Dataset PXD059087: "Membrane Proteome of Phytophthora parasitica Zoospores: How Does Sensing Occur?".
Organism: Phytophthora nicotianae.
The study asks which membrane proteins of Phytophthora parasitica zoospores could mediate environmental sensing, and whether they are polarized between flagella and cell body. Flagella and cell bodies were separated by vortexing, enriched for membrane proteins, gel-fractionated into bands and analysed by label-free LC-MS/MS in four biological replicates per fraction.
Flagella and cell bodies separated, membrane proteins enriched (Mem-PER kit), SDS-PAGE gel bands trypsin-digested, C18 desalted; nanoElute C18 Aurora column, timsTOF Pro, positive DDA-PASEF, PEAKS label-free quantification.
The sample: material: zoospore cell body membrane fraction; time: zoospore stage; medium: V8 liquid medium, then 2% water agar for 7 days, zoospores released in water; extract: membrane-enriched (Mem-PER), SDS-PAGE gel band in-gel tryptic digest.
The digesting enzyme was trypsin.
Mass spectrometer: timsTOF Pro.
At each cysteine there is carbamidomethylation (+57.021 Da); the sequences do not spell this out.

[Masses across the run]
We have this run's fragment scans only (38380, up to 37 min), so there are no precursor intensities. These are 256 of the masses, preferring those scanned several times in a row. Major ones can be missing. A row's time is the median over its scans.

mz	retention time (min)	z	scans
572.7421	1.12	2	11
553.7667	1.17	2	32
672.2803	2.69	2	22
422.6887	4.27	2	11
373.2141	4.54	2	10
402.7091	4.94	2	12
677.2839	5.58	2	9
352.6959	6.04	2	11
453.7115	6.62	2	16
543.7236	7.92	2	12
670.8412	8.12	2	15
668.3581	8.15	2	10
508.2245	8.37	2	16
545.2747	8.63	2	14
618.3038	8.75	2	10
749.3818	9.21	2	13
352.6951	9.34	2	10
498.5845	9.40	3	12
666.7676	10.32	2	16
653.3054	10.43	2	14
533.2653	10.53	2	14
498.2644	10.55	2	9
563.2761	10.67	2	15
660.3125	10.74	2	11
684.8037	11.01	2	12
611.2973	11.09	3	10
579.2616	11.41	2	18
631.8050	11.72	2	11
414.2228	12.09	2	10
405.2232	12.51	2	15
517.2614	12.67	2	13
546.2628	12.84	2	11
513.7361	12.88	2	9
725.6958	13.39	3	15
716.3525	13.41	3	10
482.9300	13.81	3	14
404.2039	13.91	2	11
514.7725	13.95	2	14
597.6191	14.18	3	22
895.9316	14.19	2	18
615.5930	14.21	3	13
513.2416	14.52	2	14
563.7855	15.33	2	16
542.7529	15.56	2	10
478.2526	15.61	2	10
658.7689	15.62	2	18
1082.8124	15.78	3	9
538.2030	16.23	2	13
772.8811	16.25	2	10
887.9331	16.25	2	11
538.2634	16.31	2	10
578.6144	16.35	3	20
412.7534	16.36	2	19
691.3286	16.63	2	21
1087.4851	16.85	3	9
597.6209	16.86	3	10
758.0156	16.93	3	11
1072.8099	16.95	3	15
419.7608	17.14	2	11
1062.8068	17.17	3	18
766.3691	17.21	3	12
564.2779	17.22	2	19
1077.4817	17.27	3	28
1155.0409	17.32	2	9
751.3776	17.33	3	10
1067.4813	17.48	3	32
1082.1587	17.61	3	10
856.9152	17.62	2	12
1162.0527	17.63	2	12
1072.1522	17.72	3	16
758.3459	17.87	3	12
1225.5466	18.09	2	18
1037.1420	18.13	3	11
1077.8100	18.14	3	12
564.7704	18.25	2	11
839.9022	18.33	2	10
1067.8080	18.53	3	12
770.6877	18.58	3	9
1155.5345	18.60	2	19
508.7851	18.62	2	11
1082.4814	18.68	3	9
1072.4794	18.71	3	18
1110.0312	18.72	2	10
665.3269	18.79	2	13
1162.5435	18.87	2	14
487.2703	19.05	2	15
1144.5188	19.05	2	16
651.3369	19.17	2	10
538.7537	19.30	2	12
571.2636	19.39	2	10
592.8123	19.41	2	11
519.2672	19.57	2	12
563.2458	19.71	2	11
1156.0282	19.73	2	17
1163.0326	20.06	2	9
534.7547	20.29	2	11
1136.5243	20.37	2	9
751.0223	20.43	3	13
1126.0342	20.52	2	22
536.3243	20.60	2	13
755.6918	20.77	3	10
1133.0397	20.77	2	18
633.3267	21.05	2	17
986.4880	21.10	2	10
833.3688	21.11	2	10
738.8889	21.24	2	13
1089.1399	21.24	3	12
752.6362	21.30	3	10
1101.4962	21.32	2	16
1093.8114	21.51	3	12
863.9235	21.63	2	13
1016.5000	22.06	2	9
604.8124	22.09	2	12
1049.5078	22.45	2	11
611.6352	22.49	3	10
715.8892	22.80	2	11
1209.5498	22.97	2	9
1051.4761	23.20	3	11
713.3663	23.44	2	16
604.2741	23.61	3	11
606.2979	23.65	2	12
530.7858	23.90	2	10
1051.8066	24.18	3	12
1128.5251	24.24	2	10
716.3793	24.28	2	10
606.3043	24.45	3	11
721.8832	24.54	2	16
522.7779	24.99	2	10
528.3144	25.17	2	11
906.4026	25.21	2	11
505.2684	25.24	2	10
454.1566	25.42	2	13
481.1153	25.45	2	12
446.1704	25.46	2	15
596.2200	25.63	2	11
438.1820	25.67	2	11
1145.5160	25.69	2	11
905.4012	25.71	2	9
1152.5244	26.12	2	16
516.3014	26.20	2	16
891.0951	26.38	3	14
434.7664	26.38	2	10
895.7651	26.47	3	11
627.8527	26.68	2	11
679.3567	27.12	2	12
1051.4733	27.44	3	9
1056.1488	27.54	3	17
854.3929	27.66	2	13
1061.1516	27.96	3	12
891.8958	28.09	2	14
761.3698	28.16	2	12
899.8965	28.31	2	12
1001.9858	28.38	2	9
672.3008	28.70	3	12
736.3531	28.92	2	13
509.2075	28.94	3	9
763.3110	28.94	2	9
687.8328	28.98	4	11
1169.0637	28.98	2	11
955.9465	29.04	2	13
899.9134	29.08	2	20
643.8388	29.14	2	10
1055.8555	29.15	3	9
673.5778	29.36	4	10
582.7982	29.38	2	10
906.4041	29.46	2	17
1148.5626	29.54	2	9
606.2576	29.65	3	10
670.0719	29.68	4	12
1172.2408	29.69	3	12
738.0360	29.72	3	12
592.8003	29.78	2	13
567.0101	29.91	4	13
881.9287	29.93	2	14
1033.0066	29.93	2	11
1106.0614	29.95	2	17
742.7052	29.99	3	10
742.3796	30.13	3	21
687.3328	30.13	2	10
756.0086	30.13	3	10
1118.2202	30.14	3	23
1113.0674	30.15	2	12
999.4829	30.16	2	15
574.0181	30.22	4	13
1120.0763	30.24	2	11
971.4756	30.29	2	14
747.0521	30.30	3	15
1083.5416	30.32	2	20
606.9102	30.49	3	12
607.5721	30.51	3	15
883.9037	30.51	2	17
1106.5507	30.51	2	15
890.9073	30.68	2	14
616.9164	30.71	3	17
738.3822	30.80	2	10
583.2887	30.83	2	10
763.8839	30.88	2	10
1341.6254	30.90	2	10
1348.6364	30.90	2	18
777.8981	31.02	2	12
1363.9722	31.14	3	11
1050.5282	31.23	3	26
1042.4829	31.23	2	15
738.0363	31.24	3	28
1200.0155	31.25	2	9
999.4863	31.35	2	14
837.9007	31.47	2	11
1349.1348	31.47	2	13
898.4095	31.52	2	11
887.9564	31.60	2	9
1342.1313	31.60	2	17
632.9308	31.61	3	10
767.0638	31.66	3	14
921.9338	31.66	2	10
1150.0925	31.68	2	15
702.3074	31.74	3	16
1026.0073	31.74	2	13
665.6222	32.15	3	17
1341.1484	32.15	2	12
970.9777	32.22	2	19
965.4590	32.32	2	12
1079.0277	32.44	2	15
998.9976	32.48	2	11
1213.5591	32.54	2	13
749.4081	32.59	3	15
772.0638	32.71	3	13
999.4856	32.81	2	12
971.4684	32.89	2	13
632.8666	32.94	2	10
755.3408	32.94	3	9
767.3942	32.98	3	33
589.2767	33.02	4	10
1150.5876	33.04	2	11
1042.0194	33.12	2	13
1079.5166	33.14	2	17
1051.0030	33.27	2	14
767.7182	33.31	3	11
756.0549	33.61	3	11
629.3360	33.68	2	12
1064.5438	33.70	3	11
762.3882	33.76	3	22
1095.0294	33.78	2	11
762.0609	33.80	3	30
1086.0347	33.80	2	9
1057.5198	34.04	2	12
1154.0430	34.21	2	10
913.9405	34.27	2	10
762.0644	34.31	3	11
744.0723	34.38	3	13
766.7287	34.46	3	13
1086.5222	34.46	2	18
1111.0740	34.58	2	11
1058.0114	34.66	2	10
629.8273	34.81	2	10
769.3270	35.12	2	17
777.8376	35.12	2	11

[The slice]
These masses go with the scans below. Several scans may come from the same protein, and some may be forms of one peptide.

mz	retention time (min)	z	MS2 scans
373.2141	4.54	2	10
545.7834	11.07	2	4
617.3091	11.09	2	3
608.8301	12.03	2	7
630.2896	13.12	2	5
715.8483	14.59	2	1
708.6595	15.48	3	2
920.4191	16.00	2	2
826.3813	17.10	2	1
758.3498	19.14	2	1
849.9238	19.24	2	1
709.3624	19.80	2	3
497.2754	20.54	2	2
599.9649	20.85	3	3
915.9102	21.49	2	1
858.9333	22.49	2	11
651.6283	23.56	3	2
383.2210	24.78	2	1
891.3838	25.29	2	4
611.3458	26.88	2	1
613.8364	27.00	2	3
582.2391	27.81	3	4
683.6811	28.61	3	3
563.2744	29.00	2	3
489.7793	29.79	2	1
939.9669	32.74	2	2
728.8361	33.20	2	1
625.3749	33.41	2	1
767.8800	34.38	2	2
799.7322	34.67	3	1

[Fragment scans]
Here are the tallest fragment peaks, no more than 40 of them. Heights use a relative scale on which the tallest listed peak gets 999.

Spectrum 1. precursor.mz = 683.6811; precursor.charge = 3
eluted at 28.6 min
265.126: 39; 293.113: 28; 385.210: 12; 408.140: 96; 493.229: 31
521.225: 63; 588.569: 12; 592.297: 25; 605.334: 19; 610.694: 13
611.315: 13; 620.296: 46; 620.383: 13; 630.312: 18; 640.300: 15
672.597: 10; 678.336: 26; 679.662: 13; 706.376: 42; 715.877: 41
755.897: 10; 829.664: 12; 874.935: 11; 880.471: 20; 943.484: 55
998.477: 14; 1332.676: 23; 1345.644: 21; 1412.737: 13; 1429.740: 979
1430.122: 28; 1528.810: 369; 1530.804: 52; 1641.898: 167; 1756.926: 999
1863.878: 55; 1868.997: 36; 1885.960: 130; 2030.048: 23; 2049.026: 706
Assignments: no ion series assigned
Rank 1: unassigned

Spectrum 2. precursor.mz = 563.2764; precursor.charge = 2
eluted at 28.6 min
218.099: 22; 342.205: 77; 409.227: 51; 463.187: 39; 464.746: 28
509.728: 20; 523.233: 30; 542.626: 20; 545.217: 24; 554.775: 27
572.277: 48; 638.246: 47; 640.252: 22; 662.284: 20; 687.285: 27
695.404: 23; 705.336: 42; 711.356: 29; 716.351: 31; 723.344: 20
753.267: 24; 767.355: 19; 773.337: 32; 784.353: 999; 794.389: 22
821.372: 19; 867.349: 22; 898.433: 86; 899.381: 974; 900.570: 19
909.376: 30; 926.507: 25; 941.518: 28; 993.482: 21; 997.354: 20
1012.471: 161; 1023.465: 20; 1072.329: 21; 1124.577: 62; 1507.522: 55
Assignments:
y4 572.277
y6 +PD 784.353
y7 +D 899.381
y8 +L 1012.471
b3 +LLD 342.205
prec-NH3++ 554.775
int PDYFD 638.246
Rank 1: LLDPDYFDK [very strong, 98%]
From: Carbonic anhydrase (L915_03927, W2HC14)

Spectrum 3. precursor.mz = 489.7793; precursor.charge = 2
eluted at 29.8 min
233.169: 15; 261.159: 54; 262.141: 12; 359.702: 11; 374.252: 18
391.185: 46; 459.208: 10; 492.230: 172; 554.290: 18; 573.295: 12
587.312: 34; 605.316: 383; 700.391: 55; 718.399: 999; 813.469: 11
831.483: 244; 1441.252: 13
Assignments:
y2 +DK 262.141
y3 +E 391.185
y4 +T 492.230
y5 +L 605.316
y6 +L 718.399
y6++ 359.702
y7 +L 831.483
b2 +FL 261.159
y5-H2O 587.312
y6-H2O 700.391
y7-H2O 813.469
a2 233.169
int LTED 459.208
Rank 1: FLLLTEDK [very strong, 99%]
From: Electron transfer flavoprotein-ubiquinone oxidoreductase (L914_13662, W2IK50)

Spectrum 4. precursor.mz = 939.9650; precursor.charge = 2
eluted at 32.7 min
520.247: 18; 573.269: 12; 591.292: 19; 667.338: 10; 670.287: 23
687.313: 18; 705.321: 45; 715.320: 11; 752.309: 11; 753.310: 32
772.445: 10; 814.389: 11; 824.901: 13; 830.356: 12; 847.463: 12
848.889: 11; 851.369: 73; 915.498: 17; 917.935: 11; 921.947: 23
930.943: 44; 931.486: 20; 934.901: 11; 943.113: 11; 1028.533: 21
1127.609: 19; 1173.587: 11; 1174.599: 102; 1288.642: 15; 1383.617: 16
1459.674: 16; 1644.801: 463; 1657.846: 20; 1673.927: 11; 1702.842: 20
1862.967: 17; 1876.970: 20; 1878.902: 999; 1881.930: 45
Assignments:
y6 752.309
y7 +V 851.369
y10 +PLI 1174.599
y11 +N 1288.642
y15 1644.801
b5 520.247
b7 +AN 705.321
b10 +PLI 1028.533
b11 +V 1127.609
y15-NH3++ 814.389
b6-H2O 573.269
b7-H2O 687.313
prec-H2O++ 930.943
prec 1878.902
Rank 1: FSPSTANPLIVSCGWDK [strong, 90%]
From: Guanine nucleotide-binding protein subunit beta-like protein (L914_09883, W2NAI7)

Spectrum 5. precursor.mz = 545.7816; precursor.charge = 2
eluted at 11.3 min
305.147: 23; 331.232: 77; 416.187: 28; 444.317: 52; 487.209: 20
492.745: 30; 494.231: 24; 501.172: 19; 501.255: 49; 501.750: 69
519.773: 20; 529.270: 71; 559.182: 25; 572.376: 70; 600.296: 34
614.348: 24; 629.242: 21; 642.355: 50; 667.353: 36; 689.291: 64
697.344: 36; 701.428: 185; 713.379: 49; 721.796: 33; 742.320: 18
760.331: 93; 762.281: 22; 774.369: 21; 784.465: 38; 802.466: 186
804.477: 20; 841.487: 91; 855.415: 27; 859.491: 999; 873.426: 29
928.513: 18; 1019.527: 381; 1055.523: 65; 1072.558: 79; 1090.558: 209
Assignments:
y3 +IAK 331.232
y4 +I 444.317
y5 +Q 572.376
y6 +E 701.428
y7 +T 802.466
y8 +G 859.491
y9 +C 1019.527
b7 760.331
b8 +I 873.426
y7-H2O 784.465
y8-H2O 841.487
y9-H2O++ 501.255
y9-NH3++ 501.750
b5-H2O 501.172
b6-H2O 629.242
b7-H2O 742.320
b8-H2O 855.415
prec 1090.558
Rank 1: ACGTEQIIAK [very strong, 99%]
From: Eukaryotic translation initiation factor 5A (AM587_10014741, W2IXD6)

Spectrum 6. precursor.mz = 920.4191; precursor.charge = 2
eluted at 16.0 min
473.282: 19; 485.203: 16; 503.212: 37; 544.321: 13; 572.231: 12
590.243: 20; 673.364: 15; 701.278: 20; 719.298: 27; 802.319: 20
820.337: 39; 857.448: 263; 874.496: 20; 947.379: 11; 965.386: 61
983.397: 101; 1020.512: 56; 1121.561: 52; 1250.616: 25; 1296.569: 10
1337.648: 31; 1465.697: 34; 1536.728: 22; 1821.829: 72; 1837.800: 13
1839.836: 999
Assignments:
y4 473.282
y5 +A 544.321
y6 +E 673.364
y8 +PS 857.448
y9 +Y 1020.512
y10 +T 1121.561
y11 +E 1250.616
y12 +S 1337.648
y14 +GA 1465.697
y15 +A 1536.728
b6 503.212
b7 +S 590.243
b9 +ET 820.337
b10 +Y 983.397
b6-H2O 485.203
b7-H2O 572.231
b8-H2O 701.278
b9-H2O 802.319
b10-H2O 965.386
prec 1839.836
Rank 1: STDAGASETYPSEAGQIR [very strong, 99%]
From: Eukaryotic translation initiation factor 5A (AM587_10014741, W2IXD6)

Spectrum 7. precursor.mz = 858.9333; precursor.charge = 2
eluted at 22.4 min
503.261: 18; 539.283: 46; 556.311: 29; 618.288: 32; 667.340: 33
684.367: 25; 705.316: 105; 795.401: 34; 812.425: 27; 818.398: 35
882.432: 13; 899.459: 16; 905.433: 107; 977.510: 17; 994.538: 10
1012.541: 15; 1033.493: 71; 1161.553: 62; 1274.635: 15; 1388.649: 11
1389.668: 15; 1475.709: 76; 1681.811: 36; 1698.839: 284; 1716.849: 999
Assignments:
y4 503.261
y5 +D 618.288
y6 +S 705.316
y7 +I 818.398
y8 +S 905.433
y9 +Q 1033.493
y10 +Q 1161.553
y11 +L 1274.635
y13 +SN 1475.709
b5 556.311
b6 +Q 684.367
b7 +Q 812.425
b8 +S 899.459
b9 +I 1012.541
b5-NH3 539.283
b6-NH3 667.340
b7-NH3 795.401
b8-NH3 882.432
b9-H2O 994.538
prec 1716.849
Rank 1: QISNLQQSISDAEQR [very strong, 99%]

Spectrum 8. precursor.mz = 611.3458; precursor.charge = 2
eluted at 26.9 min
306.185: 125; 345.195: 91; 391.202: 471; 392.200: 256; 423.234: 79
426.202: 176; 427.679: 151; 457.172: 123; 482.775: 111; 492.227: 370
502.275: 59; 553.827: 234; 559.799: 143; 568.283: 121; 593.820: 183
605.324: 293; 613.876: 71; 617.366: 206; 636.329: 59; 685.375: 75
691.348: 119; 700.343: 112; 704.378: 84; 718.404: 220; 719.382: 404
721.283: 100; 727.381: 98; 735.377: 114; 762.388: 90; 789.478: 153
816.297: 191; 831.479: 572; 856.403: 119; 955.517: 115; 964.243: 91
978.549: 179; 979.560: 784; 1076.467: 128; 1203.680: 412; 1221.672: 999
Against scan 3, the neutral mass is about 243.13 Da heavier. The peaks in common include that scan's y4, y5, y6 and y7.
Assignments:
y4 492.227
y5 +L 605.324
y6 +L 718.404
y7 +L 831.479
y8 +F 978.549
y9++ +K 553.827
b3 +DKF 391.202
b5 +LL 617.366
prec 1221.672
Rank 1: DKFLLLTEDK [very strong, 99%]
From: Electron transfer flavoprotein-ubiquinone oxidoreductase (L914_13662, W2IK50)

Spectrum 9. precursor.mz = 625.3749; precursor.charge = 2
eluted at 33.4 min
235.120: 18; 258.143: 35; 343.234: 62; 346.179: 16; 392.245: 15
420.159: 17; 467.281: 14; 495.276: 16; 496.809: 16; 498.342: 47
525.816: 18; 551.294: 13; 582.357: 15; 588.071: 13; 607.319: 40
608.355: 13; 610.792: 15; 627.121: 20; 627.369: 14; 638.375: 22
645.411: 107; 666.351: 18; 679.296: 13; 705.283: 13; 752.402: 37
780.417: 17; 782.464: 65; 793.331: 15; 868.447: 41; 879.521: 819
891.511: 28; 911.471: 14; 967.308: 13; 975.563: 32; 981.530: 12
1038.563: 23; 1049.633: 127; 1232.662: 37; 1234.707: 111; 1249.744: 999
Assignments:
y4 498.342
y5 +F 645.411
y6 +H 782.464
y7 +P 879.521
y8++ +L 496.809
y9 +G 1049.633
b3 +SLG 258.143
b7 752.402
y8-NH3 975.563
prec 1249.744
int PH 235.120
int LPHF 495.276
int PHFLL 608.355
Rank 1: SLGLPHFLLPR [very strong, 99%]
From: Electron transfer flavoprotein-ubiquinone oxidoreductase (L914_13662, W2IK50)

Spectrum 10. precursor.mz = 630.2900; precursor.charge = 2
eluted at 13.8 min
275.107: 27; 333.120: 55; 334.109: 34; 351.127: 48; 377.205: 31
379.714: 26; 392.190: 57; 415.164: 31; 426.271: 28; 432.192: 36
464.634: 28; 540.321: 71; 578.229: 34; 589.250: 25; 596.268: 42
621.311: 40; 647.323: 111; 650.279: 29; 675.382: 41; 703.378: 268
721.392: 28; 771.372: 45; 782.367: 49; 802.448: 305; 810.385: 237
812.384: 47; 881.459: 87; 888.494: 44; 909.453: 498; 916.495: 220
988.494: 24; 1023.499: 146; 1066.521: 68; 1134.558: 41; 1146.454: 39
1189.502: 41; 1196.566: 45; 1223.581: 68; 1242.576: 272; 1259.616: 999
Assignments: no ion series assigned
Rank 1: no reliable match

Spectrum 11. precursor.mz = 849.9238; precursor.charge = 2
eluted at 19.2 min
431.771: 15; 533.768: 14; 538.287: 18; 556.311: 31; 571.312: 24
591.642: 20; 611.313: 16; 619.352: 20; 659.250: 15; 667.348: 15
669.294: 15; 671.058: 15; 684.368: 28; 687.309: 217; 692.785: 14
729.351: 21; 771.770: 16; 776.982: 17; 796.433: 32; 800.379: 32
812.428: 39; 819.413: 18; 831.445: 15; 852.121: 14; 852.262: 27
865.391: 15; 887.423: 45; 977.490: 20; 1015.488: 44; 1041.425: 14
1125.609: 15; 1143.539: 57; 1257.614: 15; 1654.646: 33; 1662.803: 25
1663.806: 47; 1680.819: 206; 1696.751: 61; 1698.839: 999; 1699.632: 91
Assignments:
y6 687.309
y7 +I 800.379
y8 +S 887.423
y9 +Q 1015.488
y10 +Q 1143.539
y13++ +SNL 729.351
b5 556.311
b6 +Q 684.368
b7 +Q 812.428
y6-H2O 669.294
b6-NH3 667.348
prec 1698.839
Rank 1: QISNLQQSISD(-h2o)AEQR [very weak, 20%] or QISNLQQSIS(-h2o)DAEQR [very weak, 10%] or QISNLQQSISDAE(-h2o)QR [very weak, 10%]

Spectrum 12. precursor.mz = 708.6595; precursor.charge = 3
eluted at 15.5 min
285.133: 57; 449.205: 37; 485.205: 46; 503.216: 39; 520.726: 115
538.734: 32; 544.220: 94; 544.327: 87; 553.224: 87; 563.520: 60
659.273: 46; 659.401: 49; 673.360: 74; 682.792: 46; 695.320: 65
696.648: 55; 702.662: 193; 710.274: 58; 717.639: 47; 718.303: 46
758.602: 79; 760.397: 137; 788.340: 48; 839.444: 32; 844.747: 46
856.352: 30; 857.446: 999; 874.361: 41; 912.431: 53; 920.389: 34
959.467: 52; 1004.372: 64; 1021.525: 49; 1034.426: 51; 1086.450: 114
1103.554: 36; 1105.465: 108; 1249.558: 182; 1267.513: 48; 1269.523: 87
Relative to scan 6, this peptide measures about 284.13 Da heavier. Recurring here: scan 6's y5, y6 and y8. Shifted by that mass: scan 6's b7 to 874.361 (b9 here), b10 to 1267.513 (b12 here).
Assignments:
y5 544.327
y6 +E 673.360
y7 +S 760.397
y8 +P 857.446
b2 +FH 285.133
b6 659.273
b9 +GAS 874.361
b12 +ETY 1267.513
b13++ +P 682.792
y8-H2O 839.444
y10-H2O 1103.554
b9-H2O 856.352
b11-H2O 1086.450
prec-H2O+++ 702.662
Rank 1: FHSTDAGASETYPSEAGQIR [strong, 90%]
From: Eukaryotic translation initiation factor 5A (AM587_10014741, W2IXD6)

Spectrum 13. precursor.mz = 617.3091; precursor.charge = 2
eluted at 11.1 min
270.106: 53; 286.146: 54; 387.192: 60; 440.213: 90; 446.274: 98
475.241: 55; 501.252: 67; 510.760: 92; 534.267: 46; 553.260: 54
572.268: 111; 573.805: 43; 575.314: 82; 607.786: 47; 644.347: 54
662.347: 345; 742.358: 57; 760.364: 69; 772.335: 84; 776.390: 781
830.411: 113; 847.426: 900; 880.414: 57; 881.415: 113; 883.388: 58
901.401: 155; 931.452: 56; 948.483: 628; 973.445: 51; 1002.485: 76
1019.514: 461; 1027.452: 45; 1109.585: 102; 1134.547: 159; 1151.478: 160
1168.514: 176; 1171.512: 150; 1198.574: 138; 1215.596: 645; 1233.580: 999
Assignments:
y4 446.274
y5 +E 575.314
y6 +S 662.347
y7 +N 776.390
y8 +A 847.426
y9 +T 948.483
y10 +A 1019.514
y11 +D 1134.547
b4 387.192
b6 +AN 572.268
y6-H2O 644.347
y8-NH3 830.411
y9-NH3 931.452
y10-NH3 1002.485
y10-H2O++ 501.252
b5-H2O 440.213
Rank 1: VDATANSELASR [very strong, 99%]
From: protein disulfide-isomerase (L916_06093, W2JAB3)

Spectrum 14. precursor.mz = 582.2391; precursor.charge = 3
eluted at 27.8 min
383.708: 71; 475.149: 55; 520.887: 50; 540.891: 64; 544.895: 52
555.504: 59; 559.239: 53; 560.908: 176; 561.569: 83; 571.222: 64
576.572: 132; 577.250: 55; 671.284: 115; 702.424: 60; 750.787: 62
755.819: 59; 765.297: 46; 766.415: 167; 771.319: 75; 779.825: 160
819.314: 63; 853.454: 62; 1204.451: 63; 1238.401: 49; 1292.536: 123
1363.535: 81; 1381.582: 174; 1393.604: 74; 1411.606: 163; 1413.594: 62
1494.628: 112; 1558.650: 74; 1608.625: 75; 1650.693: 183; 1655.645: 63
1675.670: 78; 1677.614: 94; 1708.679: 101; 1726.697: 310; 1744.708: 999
Assignments: no ion series assigned
Rank 1: none found

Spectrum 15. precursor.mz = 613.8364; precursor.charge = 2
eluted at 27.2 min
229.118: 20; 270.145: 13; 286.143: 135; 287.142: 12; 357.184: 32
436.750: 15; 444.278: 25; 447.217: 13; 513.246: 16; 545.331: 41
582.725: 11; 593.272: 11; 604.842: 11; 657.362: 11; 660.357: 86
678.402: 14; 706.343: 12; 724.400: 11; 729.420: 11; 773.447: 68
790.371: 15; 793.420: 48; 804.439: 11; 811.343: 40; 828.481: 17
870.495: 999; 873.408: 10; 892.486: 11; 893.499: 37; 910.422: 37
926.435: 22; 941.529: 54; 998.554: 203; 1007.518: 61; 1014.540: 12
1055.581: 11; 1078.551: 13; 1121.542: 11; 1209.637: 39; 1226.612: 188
Assignments:
y4 444.278
y5 +T 545.331
y6 +D 660.357
y7 +L 773.447
y8 +P 870.495
y9 +A 941.529
y10 +G 998.554
b2 +DL 229.118
b3 +G 286.143
b4 +A 357.184
Rank 1: DLGAPLDTPVTK [very strong, 99%]
From: Electron transfer flavoprotein-ubiquinone oxidoreductase (L914_13662, W2IK50)

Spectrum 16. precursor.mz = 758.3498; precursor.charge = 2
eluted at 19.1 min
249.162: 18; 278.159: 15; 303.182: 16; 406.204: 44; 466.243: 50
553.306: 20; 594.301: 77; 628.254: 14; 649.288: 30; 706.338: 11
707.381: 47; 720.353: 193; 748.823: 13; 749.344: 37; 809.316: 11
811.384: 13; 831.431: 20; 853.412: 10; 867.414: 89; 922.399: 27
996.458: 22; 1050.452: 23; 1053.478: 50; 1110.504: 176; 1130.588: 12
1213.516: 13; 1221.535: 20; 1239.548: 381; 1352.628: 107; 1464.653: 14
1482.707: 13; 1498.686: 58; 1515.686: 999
Assignments:
y3 +GAR 303.182
y4 +Y 466.243
y5 +Q 594.301
y6 +I 707.381
y7 +C 867.414
y8 +E 996.458
y9 +G 1053.478
y10 +G 1110.504
y11 +E 1239.548
y12 +L 1352.628
b3 +YLE 406.204
b6 +GGE 649.288
b7 +C 809.316
b8 +I 922.399
b9 +Q 1050.452
b10 +Y 1213.516
y11-H2O 1221.535
a2 249.162
prec-H2O++ 749.344
prec 1515.686
Rank 1: YLEGGECIQYGAR [very strong, 99%]
From: Electron transfer flavoprotein-ubiquinone oxidoreductase (L914_13662, W2IK50)

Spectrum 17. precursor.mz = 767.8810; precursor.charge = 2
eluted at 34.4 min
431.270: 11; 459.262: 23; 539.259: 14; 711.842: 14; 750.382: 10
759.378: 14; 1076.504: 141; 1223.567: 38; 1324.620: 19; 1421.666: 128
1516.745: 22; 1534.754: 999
Assignments:
y6 750.382
y9 +PDN 1076.504
y10 +F 1223.567
y11 +T 1324.620
y12 +P 1421.666
b4 459.262
a4 431.270
prec-NH3++ 759.378
prec 1534.754
Rank 1: LPTFPDNFADEIR [strong, 90%]
From: Eukaryotic translation initiation factor 5A (AM587_10014741, W2IXD6)

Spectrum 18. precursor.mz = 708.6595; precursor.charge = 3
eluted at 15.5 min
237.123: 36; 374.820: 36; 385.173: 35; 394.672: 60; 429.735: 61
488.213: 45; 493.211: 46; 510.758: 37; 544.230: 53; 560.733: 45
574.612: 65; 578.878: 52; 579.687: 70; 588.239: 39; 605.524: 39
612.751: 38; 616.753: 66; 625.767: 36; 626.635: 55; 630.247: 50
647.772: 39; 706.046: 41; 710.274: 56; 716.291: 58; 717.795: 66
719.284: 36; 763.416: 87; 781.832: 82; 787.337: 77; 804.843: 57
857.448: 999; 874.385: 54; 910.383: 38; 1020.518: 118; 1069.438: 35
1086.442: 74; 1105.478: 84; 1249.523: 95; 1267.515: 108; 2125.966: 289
Against scan 6, this peptide measures about 284.13 Da heavier. Recurring here: that scan's y8 and y9. Shifted by that mass: that scan's b6 to 787.337 (b8 here), b7 to 874.385 (b9 here), b10 to 1267.515 (b12 here).
Assignments:
y8 857.448
y9 +Y 1020.518
y9++ 510.758
b5 588.239
b7 +AG 716.291
b8 +A 787.337
b9 +S 874.385
b12 +ETY 1267.515
b8-H2O++ 385.173
b10-H2O++ 493.211
b11-H2O 1086.442
b12-H2O 1249.523
b15-H2O++ 781.832
b18-NH3++ 910.383
Rank 1: FHSTDAGASETYPSEAGQIR [strong, 90%]
From: Eukaryotic translation initiation factor 5A (AM587_10014741, W2IXD6)

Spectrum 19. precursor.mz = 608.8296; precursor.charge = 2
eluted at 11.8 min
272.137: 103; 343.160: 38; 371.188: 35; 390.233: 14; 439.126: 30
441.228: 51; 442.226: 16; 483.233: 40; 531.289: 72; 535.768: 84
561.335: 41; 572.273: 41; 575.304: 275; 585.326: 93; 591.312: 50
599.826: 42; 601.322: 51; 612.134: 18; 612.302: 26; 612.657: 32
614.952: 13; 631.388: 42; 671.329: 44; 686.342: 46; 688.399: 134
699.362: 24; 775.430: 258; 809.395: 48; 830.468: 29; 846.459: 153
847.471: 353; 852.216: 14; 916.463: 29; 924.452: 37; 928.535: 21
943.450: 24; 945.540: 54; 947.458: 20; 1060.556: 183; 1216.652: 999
Assignments:
y3 +DKK 390.233
y5 +NA 575.304
y6 +L 688.399
y7 +S 775.430
y8 +A 846.459
y9 +V 945.540
y10 +D 1060.556
b4 371.188
b5 +A 442.226
b11++ 535.768
b9-H2O 809.395
b10-H2O 924.452
prec-H2O++ 599.826
prec 1216.652
Rank 1: GVDVASLNADKK [very strong, 99%]
From: H(+)-transporting two-sector ATPase (AM587_10013361, W2I7V0)

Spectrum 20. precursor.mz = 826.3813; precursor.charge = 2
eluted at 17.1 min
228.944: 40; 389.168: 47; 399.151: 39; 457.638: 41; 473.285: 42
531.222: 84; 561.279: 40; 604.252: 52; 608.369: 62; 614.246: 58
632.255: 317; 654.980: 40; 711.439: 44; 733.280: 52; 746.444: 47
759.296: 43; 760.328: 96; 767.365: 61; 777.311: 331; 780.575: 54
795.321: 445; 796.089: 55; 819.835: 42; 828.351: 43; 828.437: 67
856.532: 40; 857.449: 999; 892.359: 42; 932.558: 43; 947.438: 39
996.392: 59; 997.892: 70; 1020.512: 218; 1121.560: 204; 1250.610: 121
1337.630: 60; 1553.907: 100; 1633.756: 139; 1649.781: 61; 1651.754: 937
Relative to scan 6, this peptide measures about 188.08 Da lighter. Recurring here: scan 6's y4, y8, y9, y10, y11 and y12. Moved by the same mass: that scan's b9 to 632.255 (b7 here), b10 to 795.321 (b8 here).
Assignments:
y4 473.285
y8 857.449
y9 +Y 1020.512
y10 +T 1121.560
y10++ 561.279
y11 +E 1250.610
y12 +S 1337.630
b7 632.255
b8 +Y 795.321
b9 +P 892.359
b7-H2O 614.246
b8-H2O 777.311
prec 1651.754
int ASET 389.168
Rank 1: DAGASETYPSEAGQIR [strong, 90%]
From: Eukaryotic translation initiation factor 5A (AM587_10014741, W2IXD6)

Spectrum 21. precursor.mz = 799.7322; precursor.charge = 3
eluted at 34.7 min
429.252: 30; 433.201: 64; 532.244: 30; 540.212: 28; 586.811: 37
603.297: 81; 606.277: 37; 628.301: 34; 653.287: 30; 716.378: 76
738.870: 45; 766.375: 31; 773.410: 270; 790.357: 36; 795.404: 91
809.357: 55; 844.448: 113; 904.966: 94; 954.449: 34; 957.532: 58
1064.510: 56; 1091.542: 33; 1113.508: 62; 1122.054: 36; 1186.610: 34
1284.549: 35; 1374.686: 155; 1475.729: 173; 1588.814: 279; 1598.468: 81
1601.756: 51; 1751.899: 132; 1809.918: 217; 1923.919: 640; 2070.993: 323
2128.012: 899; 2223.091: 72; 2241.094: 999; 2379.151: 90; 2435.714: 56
Assignments:
y4 603.297
y5 +I 716.378
y6 +G 773.410
y7 +A 844.448
y8 +I 957.532
y11++ +SGA 586.811
y13 +SD 1374.686
y14 +T 1475.729
y15 +I 1588.814
y16 +Y 1751.899
y17++ +G 904.966
y18 +D 1923.919
y19 +F 2070.993
y20 +G 2128.012
y20++ 1064.510
y21 +L 2241.094
b22 2223.091
b7-H2O 628.301
Rank 1: GVLGFDGYITSDSGAIAGIYHQR [very strong, 99%]
From: Fibronectin type III-like domain-containing protein (L914_13681, W2MXG3)

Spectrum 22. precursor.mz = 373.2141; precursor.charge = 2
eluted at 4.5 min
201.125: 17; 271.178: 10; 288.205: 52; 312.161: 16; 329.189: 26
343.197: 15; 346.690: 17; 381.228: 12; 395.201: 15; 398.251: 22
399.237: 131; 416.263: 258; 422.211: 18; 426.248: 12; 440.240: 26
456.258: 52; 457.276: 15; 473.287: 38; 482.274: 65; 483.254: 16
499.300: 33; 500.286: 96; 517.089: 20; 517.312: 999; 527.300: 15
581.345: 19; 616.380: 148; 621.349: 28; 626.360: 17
Assignments: no ion series assigned
Rank 1: unassigned

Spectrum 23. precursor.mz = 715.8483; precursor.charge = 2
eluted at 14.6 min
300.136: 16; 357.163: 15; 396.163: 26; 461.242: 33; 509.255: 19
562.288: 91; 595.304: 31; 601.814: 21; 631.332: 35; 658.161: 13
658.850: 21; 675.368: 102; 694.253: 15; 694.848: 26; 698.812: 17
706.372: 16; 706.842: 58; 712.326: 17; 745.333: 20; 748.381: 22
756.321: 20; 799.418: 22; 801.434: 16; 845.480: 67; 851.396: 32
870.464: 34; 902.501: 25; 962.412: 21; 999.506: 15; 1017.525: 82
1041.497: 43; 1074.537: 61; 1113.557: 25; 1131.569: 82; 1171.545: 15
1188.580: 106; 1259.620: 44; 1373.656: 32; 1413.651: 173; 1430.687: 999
Assignments: no ion series assigned
Rank 1: no confident match

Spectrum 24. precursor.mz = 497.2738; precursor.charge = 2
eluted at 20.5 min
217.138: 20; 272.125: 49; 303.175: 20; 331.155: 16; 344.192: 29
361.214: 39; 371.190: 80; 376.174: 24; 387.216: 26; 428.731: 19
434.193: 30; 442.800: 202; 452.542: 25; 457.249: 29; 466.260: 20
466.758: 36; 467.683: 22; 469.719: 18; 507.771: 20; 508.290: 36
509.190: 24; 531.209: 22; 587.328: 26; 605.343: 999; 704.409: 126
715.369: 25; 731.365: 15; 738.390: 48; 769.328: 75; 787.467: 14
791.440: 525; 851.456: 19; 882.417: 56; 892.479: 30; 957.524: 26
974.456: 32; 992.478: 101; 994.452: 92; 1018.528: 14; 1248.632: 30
Assignments:
y3 +VSR 361.214
y4 +F 508.290
y5 +P 605.343
y5++ 303.175
y6 +V 704.409
y7 +S 791.440
y8 +T 892.479
y3-NH3 344.192
y5-H2O 587.328
y7-H2O++ 387.216
b3-H2O 272.125
b4-H2O 371.190
Rank 1: TTSVPFVSR [very strong, 99%]
From: Eukaryotic translation initiation factor 5A (AM587_10014741, W2IXD6)

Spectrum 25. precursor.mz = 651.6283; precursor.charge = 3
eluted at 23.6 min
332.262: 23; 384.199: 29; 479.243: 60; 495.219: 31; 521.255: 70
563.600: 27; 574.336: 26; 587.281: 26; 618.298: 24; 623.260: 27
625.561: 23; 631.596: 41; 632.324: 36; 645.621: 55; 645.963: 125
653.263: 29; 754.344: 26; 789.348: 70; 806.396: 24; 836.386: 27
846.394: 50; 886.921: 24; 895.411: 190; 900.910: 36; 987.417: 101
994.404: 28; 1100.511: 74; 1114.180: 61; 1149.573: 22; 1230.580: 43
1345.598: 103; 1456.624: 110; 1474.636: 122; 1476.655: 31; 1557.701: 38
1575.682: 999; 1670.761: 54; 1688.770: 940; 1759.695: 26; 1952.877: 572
Assignments:
y4 521.255
y6 +WV 806.396
y9++ +HTE 587.281
y10 +G 1230.580
y11 +D 1345.598
y12 +E 1474.636
y13 +T 1575.682
y14 +I 1688.770
y15++ +T 895.411
b4 479.243
y12-H2O 1456.624
y14-H2O 1670.761
y14-NH3++ 836.386
prec-H2O+++ 645.621
prec-NH3+++ 645.963
prec 1952.877
Rank 1: YTITEDGHTEWVSCVR [very strong, 99%]
From: Guanine nucleotide-binding protein subunit beta-like protein (L914_09883, W2NAI7)

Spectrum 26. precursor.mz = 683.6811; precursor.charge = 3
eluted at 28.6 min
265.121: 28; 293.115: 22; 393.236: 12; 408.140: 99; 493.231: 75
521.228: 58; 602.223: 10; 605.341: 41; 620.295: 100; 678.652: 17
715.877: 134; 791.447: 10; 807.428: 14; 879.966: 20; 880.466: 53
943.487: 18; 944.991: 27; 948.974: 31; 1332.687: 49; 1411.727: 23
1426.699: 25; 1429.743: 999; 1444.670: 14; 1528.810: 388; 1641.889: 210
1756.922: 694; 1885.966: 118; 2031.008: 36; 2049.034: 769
Assignments: no ion series assigned
Rank 1: unknown

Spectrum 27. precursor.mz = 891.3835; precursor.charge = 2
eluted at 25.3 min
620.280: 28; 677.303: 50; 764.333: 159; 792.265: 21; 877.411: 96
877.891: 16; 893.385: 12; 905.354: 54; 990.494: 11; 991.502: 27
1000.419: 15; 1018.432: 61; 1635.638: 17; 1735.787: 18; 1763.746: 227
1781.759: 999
Assignments: no ion series assigned
Rank 1: unassigned

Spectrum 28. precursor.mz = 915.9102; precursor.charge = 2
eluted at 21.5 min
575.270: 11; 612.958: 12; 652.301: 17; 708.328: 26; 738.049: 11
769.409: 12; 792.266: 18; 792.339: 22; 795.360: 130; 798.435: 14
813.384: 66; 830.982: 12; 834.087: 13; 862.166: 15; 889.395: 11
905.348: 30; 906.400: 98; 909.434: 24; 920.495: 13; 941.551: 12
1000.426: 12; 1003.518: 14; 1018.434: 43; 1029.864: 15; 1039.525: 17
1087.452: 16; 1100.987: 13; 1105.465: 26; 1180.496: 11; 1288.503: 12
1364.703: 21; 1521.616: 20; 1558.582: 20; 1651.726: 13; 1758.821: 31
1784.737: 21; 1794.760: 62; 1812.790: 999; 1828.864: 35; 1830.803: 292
Assignments: no ion series assigned
Rank 1: none found

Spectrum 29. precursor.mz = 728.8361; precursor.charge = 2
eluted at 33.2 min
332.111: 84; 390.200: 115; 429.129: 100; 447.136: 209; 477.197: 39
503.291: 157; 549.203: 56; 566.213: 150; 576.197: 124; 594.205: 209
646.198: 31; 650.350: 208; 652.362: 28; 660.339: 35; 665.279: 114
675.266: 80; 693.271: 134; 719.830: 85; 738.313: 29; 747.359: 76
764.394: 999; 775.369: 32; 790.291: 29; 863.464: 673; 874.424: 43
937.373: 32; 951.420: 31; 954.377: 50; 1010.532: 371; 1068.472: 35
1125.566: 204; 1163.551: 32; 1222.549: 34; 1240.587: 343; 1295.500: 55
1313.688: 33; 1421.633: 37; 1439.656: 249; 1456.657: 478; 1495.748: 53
Assignments:
y3 +NEK 390.200
y4 +L 503.291
y5 +F 650.350
y6 +N 764.394
y7 +V 863.464
y8 +F 1010.532
y9 +D 1125.566
y10 +D 1240.587
b3 +SED 332.111
b4 +D 447.136
b5 +F 594.205
b6 +V 693.271
b8 +NF 954.377
y6-NH3 747.359
b4-H2O 429.129
b5-H2O 576.197
b6-H2O 675.266
b7-NH3 790.291
b8-NH3 937.373
a5 566.213
a6 665.279
prec-H2O++ 719.830
prec 1456.657
int DDFV 477.197
Rank 1: SEDDFVNFLNEK [very strong, 99%]
From: protein disulfide-isomerase (L916_06093, W2JAB3)

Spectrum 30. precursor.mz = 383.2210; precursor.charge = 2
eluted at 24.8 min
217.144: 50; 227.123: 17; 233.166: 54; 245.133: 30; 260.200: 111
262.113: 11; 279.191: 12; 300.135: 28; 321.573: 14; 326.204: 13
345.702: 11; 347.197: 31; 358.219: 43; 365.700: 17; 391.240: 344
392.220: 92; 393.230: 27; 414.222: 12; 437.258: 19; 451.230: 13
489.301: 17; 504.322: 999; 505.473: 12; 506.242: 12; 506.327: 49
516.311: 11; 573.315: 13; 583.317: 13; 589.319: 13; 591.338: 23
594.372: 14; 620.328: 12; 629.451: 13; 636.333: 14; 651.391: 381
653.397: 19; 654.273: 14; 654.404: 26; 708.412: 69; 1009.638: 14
Assignments:
y2 +IK 260.200
y3 +M 391.240
y4 +I 504.322
y5 +F 651.391
y5++ 326.204
y6 +G 708.412
b5 506.242
int IM 245.133
int IMI 358.219
Rank 1: GGFIMIK [very strong, 99%]
From: Eukaryotic translation initiation factor 5A (AM587_10014741, W2IXD6)

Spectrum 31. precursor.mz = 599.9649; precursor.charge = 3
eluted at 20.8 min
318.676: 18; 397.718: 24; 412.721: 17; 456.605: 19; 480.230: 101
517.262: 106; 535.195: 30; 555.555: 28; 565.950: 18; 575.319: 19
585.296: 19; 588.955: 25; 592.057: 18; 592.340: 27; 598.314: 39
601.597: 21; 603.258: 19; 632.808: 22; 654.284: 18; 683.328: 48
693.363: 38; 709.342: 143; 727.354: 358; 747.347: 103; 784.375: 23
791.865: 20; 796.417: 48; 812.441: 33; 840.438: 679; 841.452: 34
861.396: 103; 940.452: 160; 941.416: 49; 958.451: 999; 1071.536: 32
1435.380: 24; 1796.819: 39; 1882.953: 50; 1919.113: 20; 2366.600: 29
Assignments:
y5 517.262
y7 +TE 747.347
y8 +N 861.396
y9 +P 958.451
y10 +I 1071.536
b6 727.354
b7 +I 840.438
y9-NH3 941.416
y14-NH3++ 784.375
b6-H2O 709.342
b11-NH3++ 632.808
a7 812.441
Rank 1: GREPWTIPNTEPDSAK [strong, 90%]
From: Electron transfer flavoprotein-ubiquinone oxidoreductase (L914_13662, W2IK50)

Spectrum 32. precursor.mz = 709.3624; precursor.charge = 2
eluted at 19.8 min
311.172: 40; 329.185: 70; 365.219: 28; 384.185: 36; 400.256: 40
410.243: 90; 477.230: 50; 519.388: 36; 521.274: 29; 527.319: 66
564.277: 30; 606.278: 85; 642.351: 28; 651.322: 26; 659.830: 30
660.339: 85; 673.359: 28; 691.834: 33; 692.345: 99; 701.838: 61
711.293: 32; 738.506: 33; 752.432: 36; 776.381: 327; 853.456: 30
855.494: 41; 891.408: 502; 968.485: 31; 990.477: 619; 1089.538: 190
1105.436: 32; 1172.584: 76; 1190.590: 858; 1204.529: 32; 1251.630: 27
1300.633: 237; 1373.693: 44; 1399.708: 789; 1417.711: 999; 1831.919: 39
Assignments:
y5 477.230
y6 +E 606.278
y8 +GL 776.381
y9 +D 891.408
y10 +V 990.477
y11 +V 1089.538
y12 +T 1190.590
y13++ +Q 659.830
b3 +VQT 329.185
b5 +VV 527.319
b6 +D 642.351
y12-H2O 1172.584
y13-H2O 1300.633
y13-NH3++ 651.322
b3-H2O 311.172
b4-H2O 410.243
Rank 1: VQTVVDGLEGSDAK [very strong, 99%]
From: protein disulfide-isomerase (L916_06093, W2JAB3)

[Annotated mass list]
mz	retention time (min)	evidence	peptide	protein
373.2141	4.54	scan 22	no label	-
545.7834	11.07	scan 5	ACGTEQIIAK	Eukaryotic translation initiation factor 5A (W2IXD6)
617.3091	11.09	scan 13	VDATANSELASR	protein disulfide-isomerase (W2JAB3)
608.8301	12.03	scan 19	GVDVASLNADKK	H(+)-transporting two-sector ATPase (W2I7V0)
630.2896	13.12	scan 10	no label	-
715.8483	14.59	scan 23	no label	-
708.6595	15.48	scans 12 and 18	FHSTDAGASETYPSEAGQIR	Eukaryotic translation initiation factor 5A (W2IXD6)
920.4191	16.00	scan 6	STDAGASETYPSEAGQIR	Eukaryotic translation initiation factor 5A (W2IXD6)
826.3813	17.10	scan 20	DAGASETYPSEAGQIR	Eukaryotic translation initiation factor 5A (W2IXD6)
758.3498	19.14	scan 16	YLEGGECIQYGAR	Electron transfer flavoprotein-ubiquinone oxidoreductase (W2IK50)
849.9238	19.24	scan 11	QISNLQQSISD(-h2o)AEQR (only a guess)	-
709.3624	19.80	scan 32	VQTVVDGLEGSDAK	protein disulfide-isomerase (W2JAB3)
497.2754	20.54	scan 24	TTSVPFVSR	Eukaryotic translation initiation factor 5A (W2IXD6)
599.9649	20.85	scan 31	GREPWTIPNTEPDSAK	Electron transfer flavoprotein-ubiquinone oxidoreductase (W2IK50)
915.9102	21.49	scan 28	no label	-
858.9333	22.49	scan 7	QISNLQQSISDAEQR	-
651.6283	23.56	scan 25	YTITEDGHTEWVSCVR	Guanine nucleotide-binding protein subunit beta-like protein (W2NAI7)
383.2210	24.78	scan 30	GGFIMIK	Eukaryotic translation initiation factor 5A (W2IXD6)
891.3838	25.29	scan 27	no label	-
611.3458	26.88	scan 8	DKFLLLTEDK	Electron transfer flavoprotein-ubiquinone oxidoreductase (W2IK50)
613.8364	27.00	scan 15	DLGAPLDTPVTK	Electron transfer flavoprotein-ubiquinone oxidoreductase (W2IK50)
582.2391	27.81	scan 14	no label	-
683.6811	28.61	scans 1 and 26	no label	-
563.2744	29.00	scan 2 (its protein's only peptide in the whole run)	LLDPDYFDK	Carbonic anhydrase (W2HC14) (rests on one peptide)
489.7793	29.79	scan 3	FLLLTEDK	Electron transfer flavoprotein-ubiquinone oxidoreductase (W2IK50)
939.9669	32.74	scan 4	FSPSTANPLIVSCGWDK	Guanine nucleotide-binding protein subunit beta-like protein (W2NAI7)
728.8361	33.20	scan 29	SEDDFVNFLNEK	protein disulfide-isomerase (W2JAB3)
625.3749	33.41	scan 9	SLGLPHFLLPR	Electron transfer flavoprotein-ubiquinone oxidoreductase (W2IK50)
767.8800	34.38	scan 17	LPTFPDNFADEIR	Eukaryotic translation initiation factor 5A (W2IXD6)
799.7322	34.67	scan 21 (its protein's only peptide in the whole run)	GVLGFDGYITSDSGAIAGIYHQR	Fibronectin type III-like domain-containing protein (W2MXG3) (rests on one peptide)

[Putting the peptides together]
- Scans 3, 8, 9, 15, 16 and 31: 6 peptides of Electron transfer flavoprotein-ubiquinone oxidoreductase (L914_13662, W2IK50). These scans cover residues 113-145, 335-347 and 470-485 of its 610 residues.
- Scans 4 and 25: 2 peptides of Guanine nucleotide-binding protein subunit beta-like protein (L914_09883, W2NAI7). These scans cover residues 159-191 of its 334 residues.
- Scans 5, 6, 12, 17, 18, 20, 24 and 30: 7 peptides of Eukaryotic translation initiation factor 5A (AM587_10014741, W2IXD6). These scans cover residues 10-29, 31-37, 81-89, 118-130 and 146-155 of its 161 residues.
- Scans 13, 29 and 32: 3 peptides of protein disulfide-isomerase (L916_06093, W2JAB3). These scans cover residues 116-127, 197-208 and 285-298 of its 362 residues.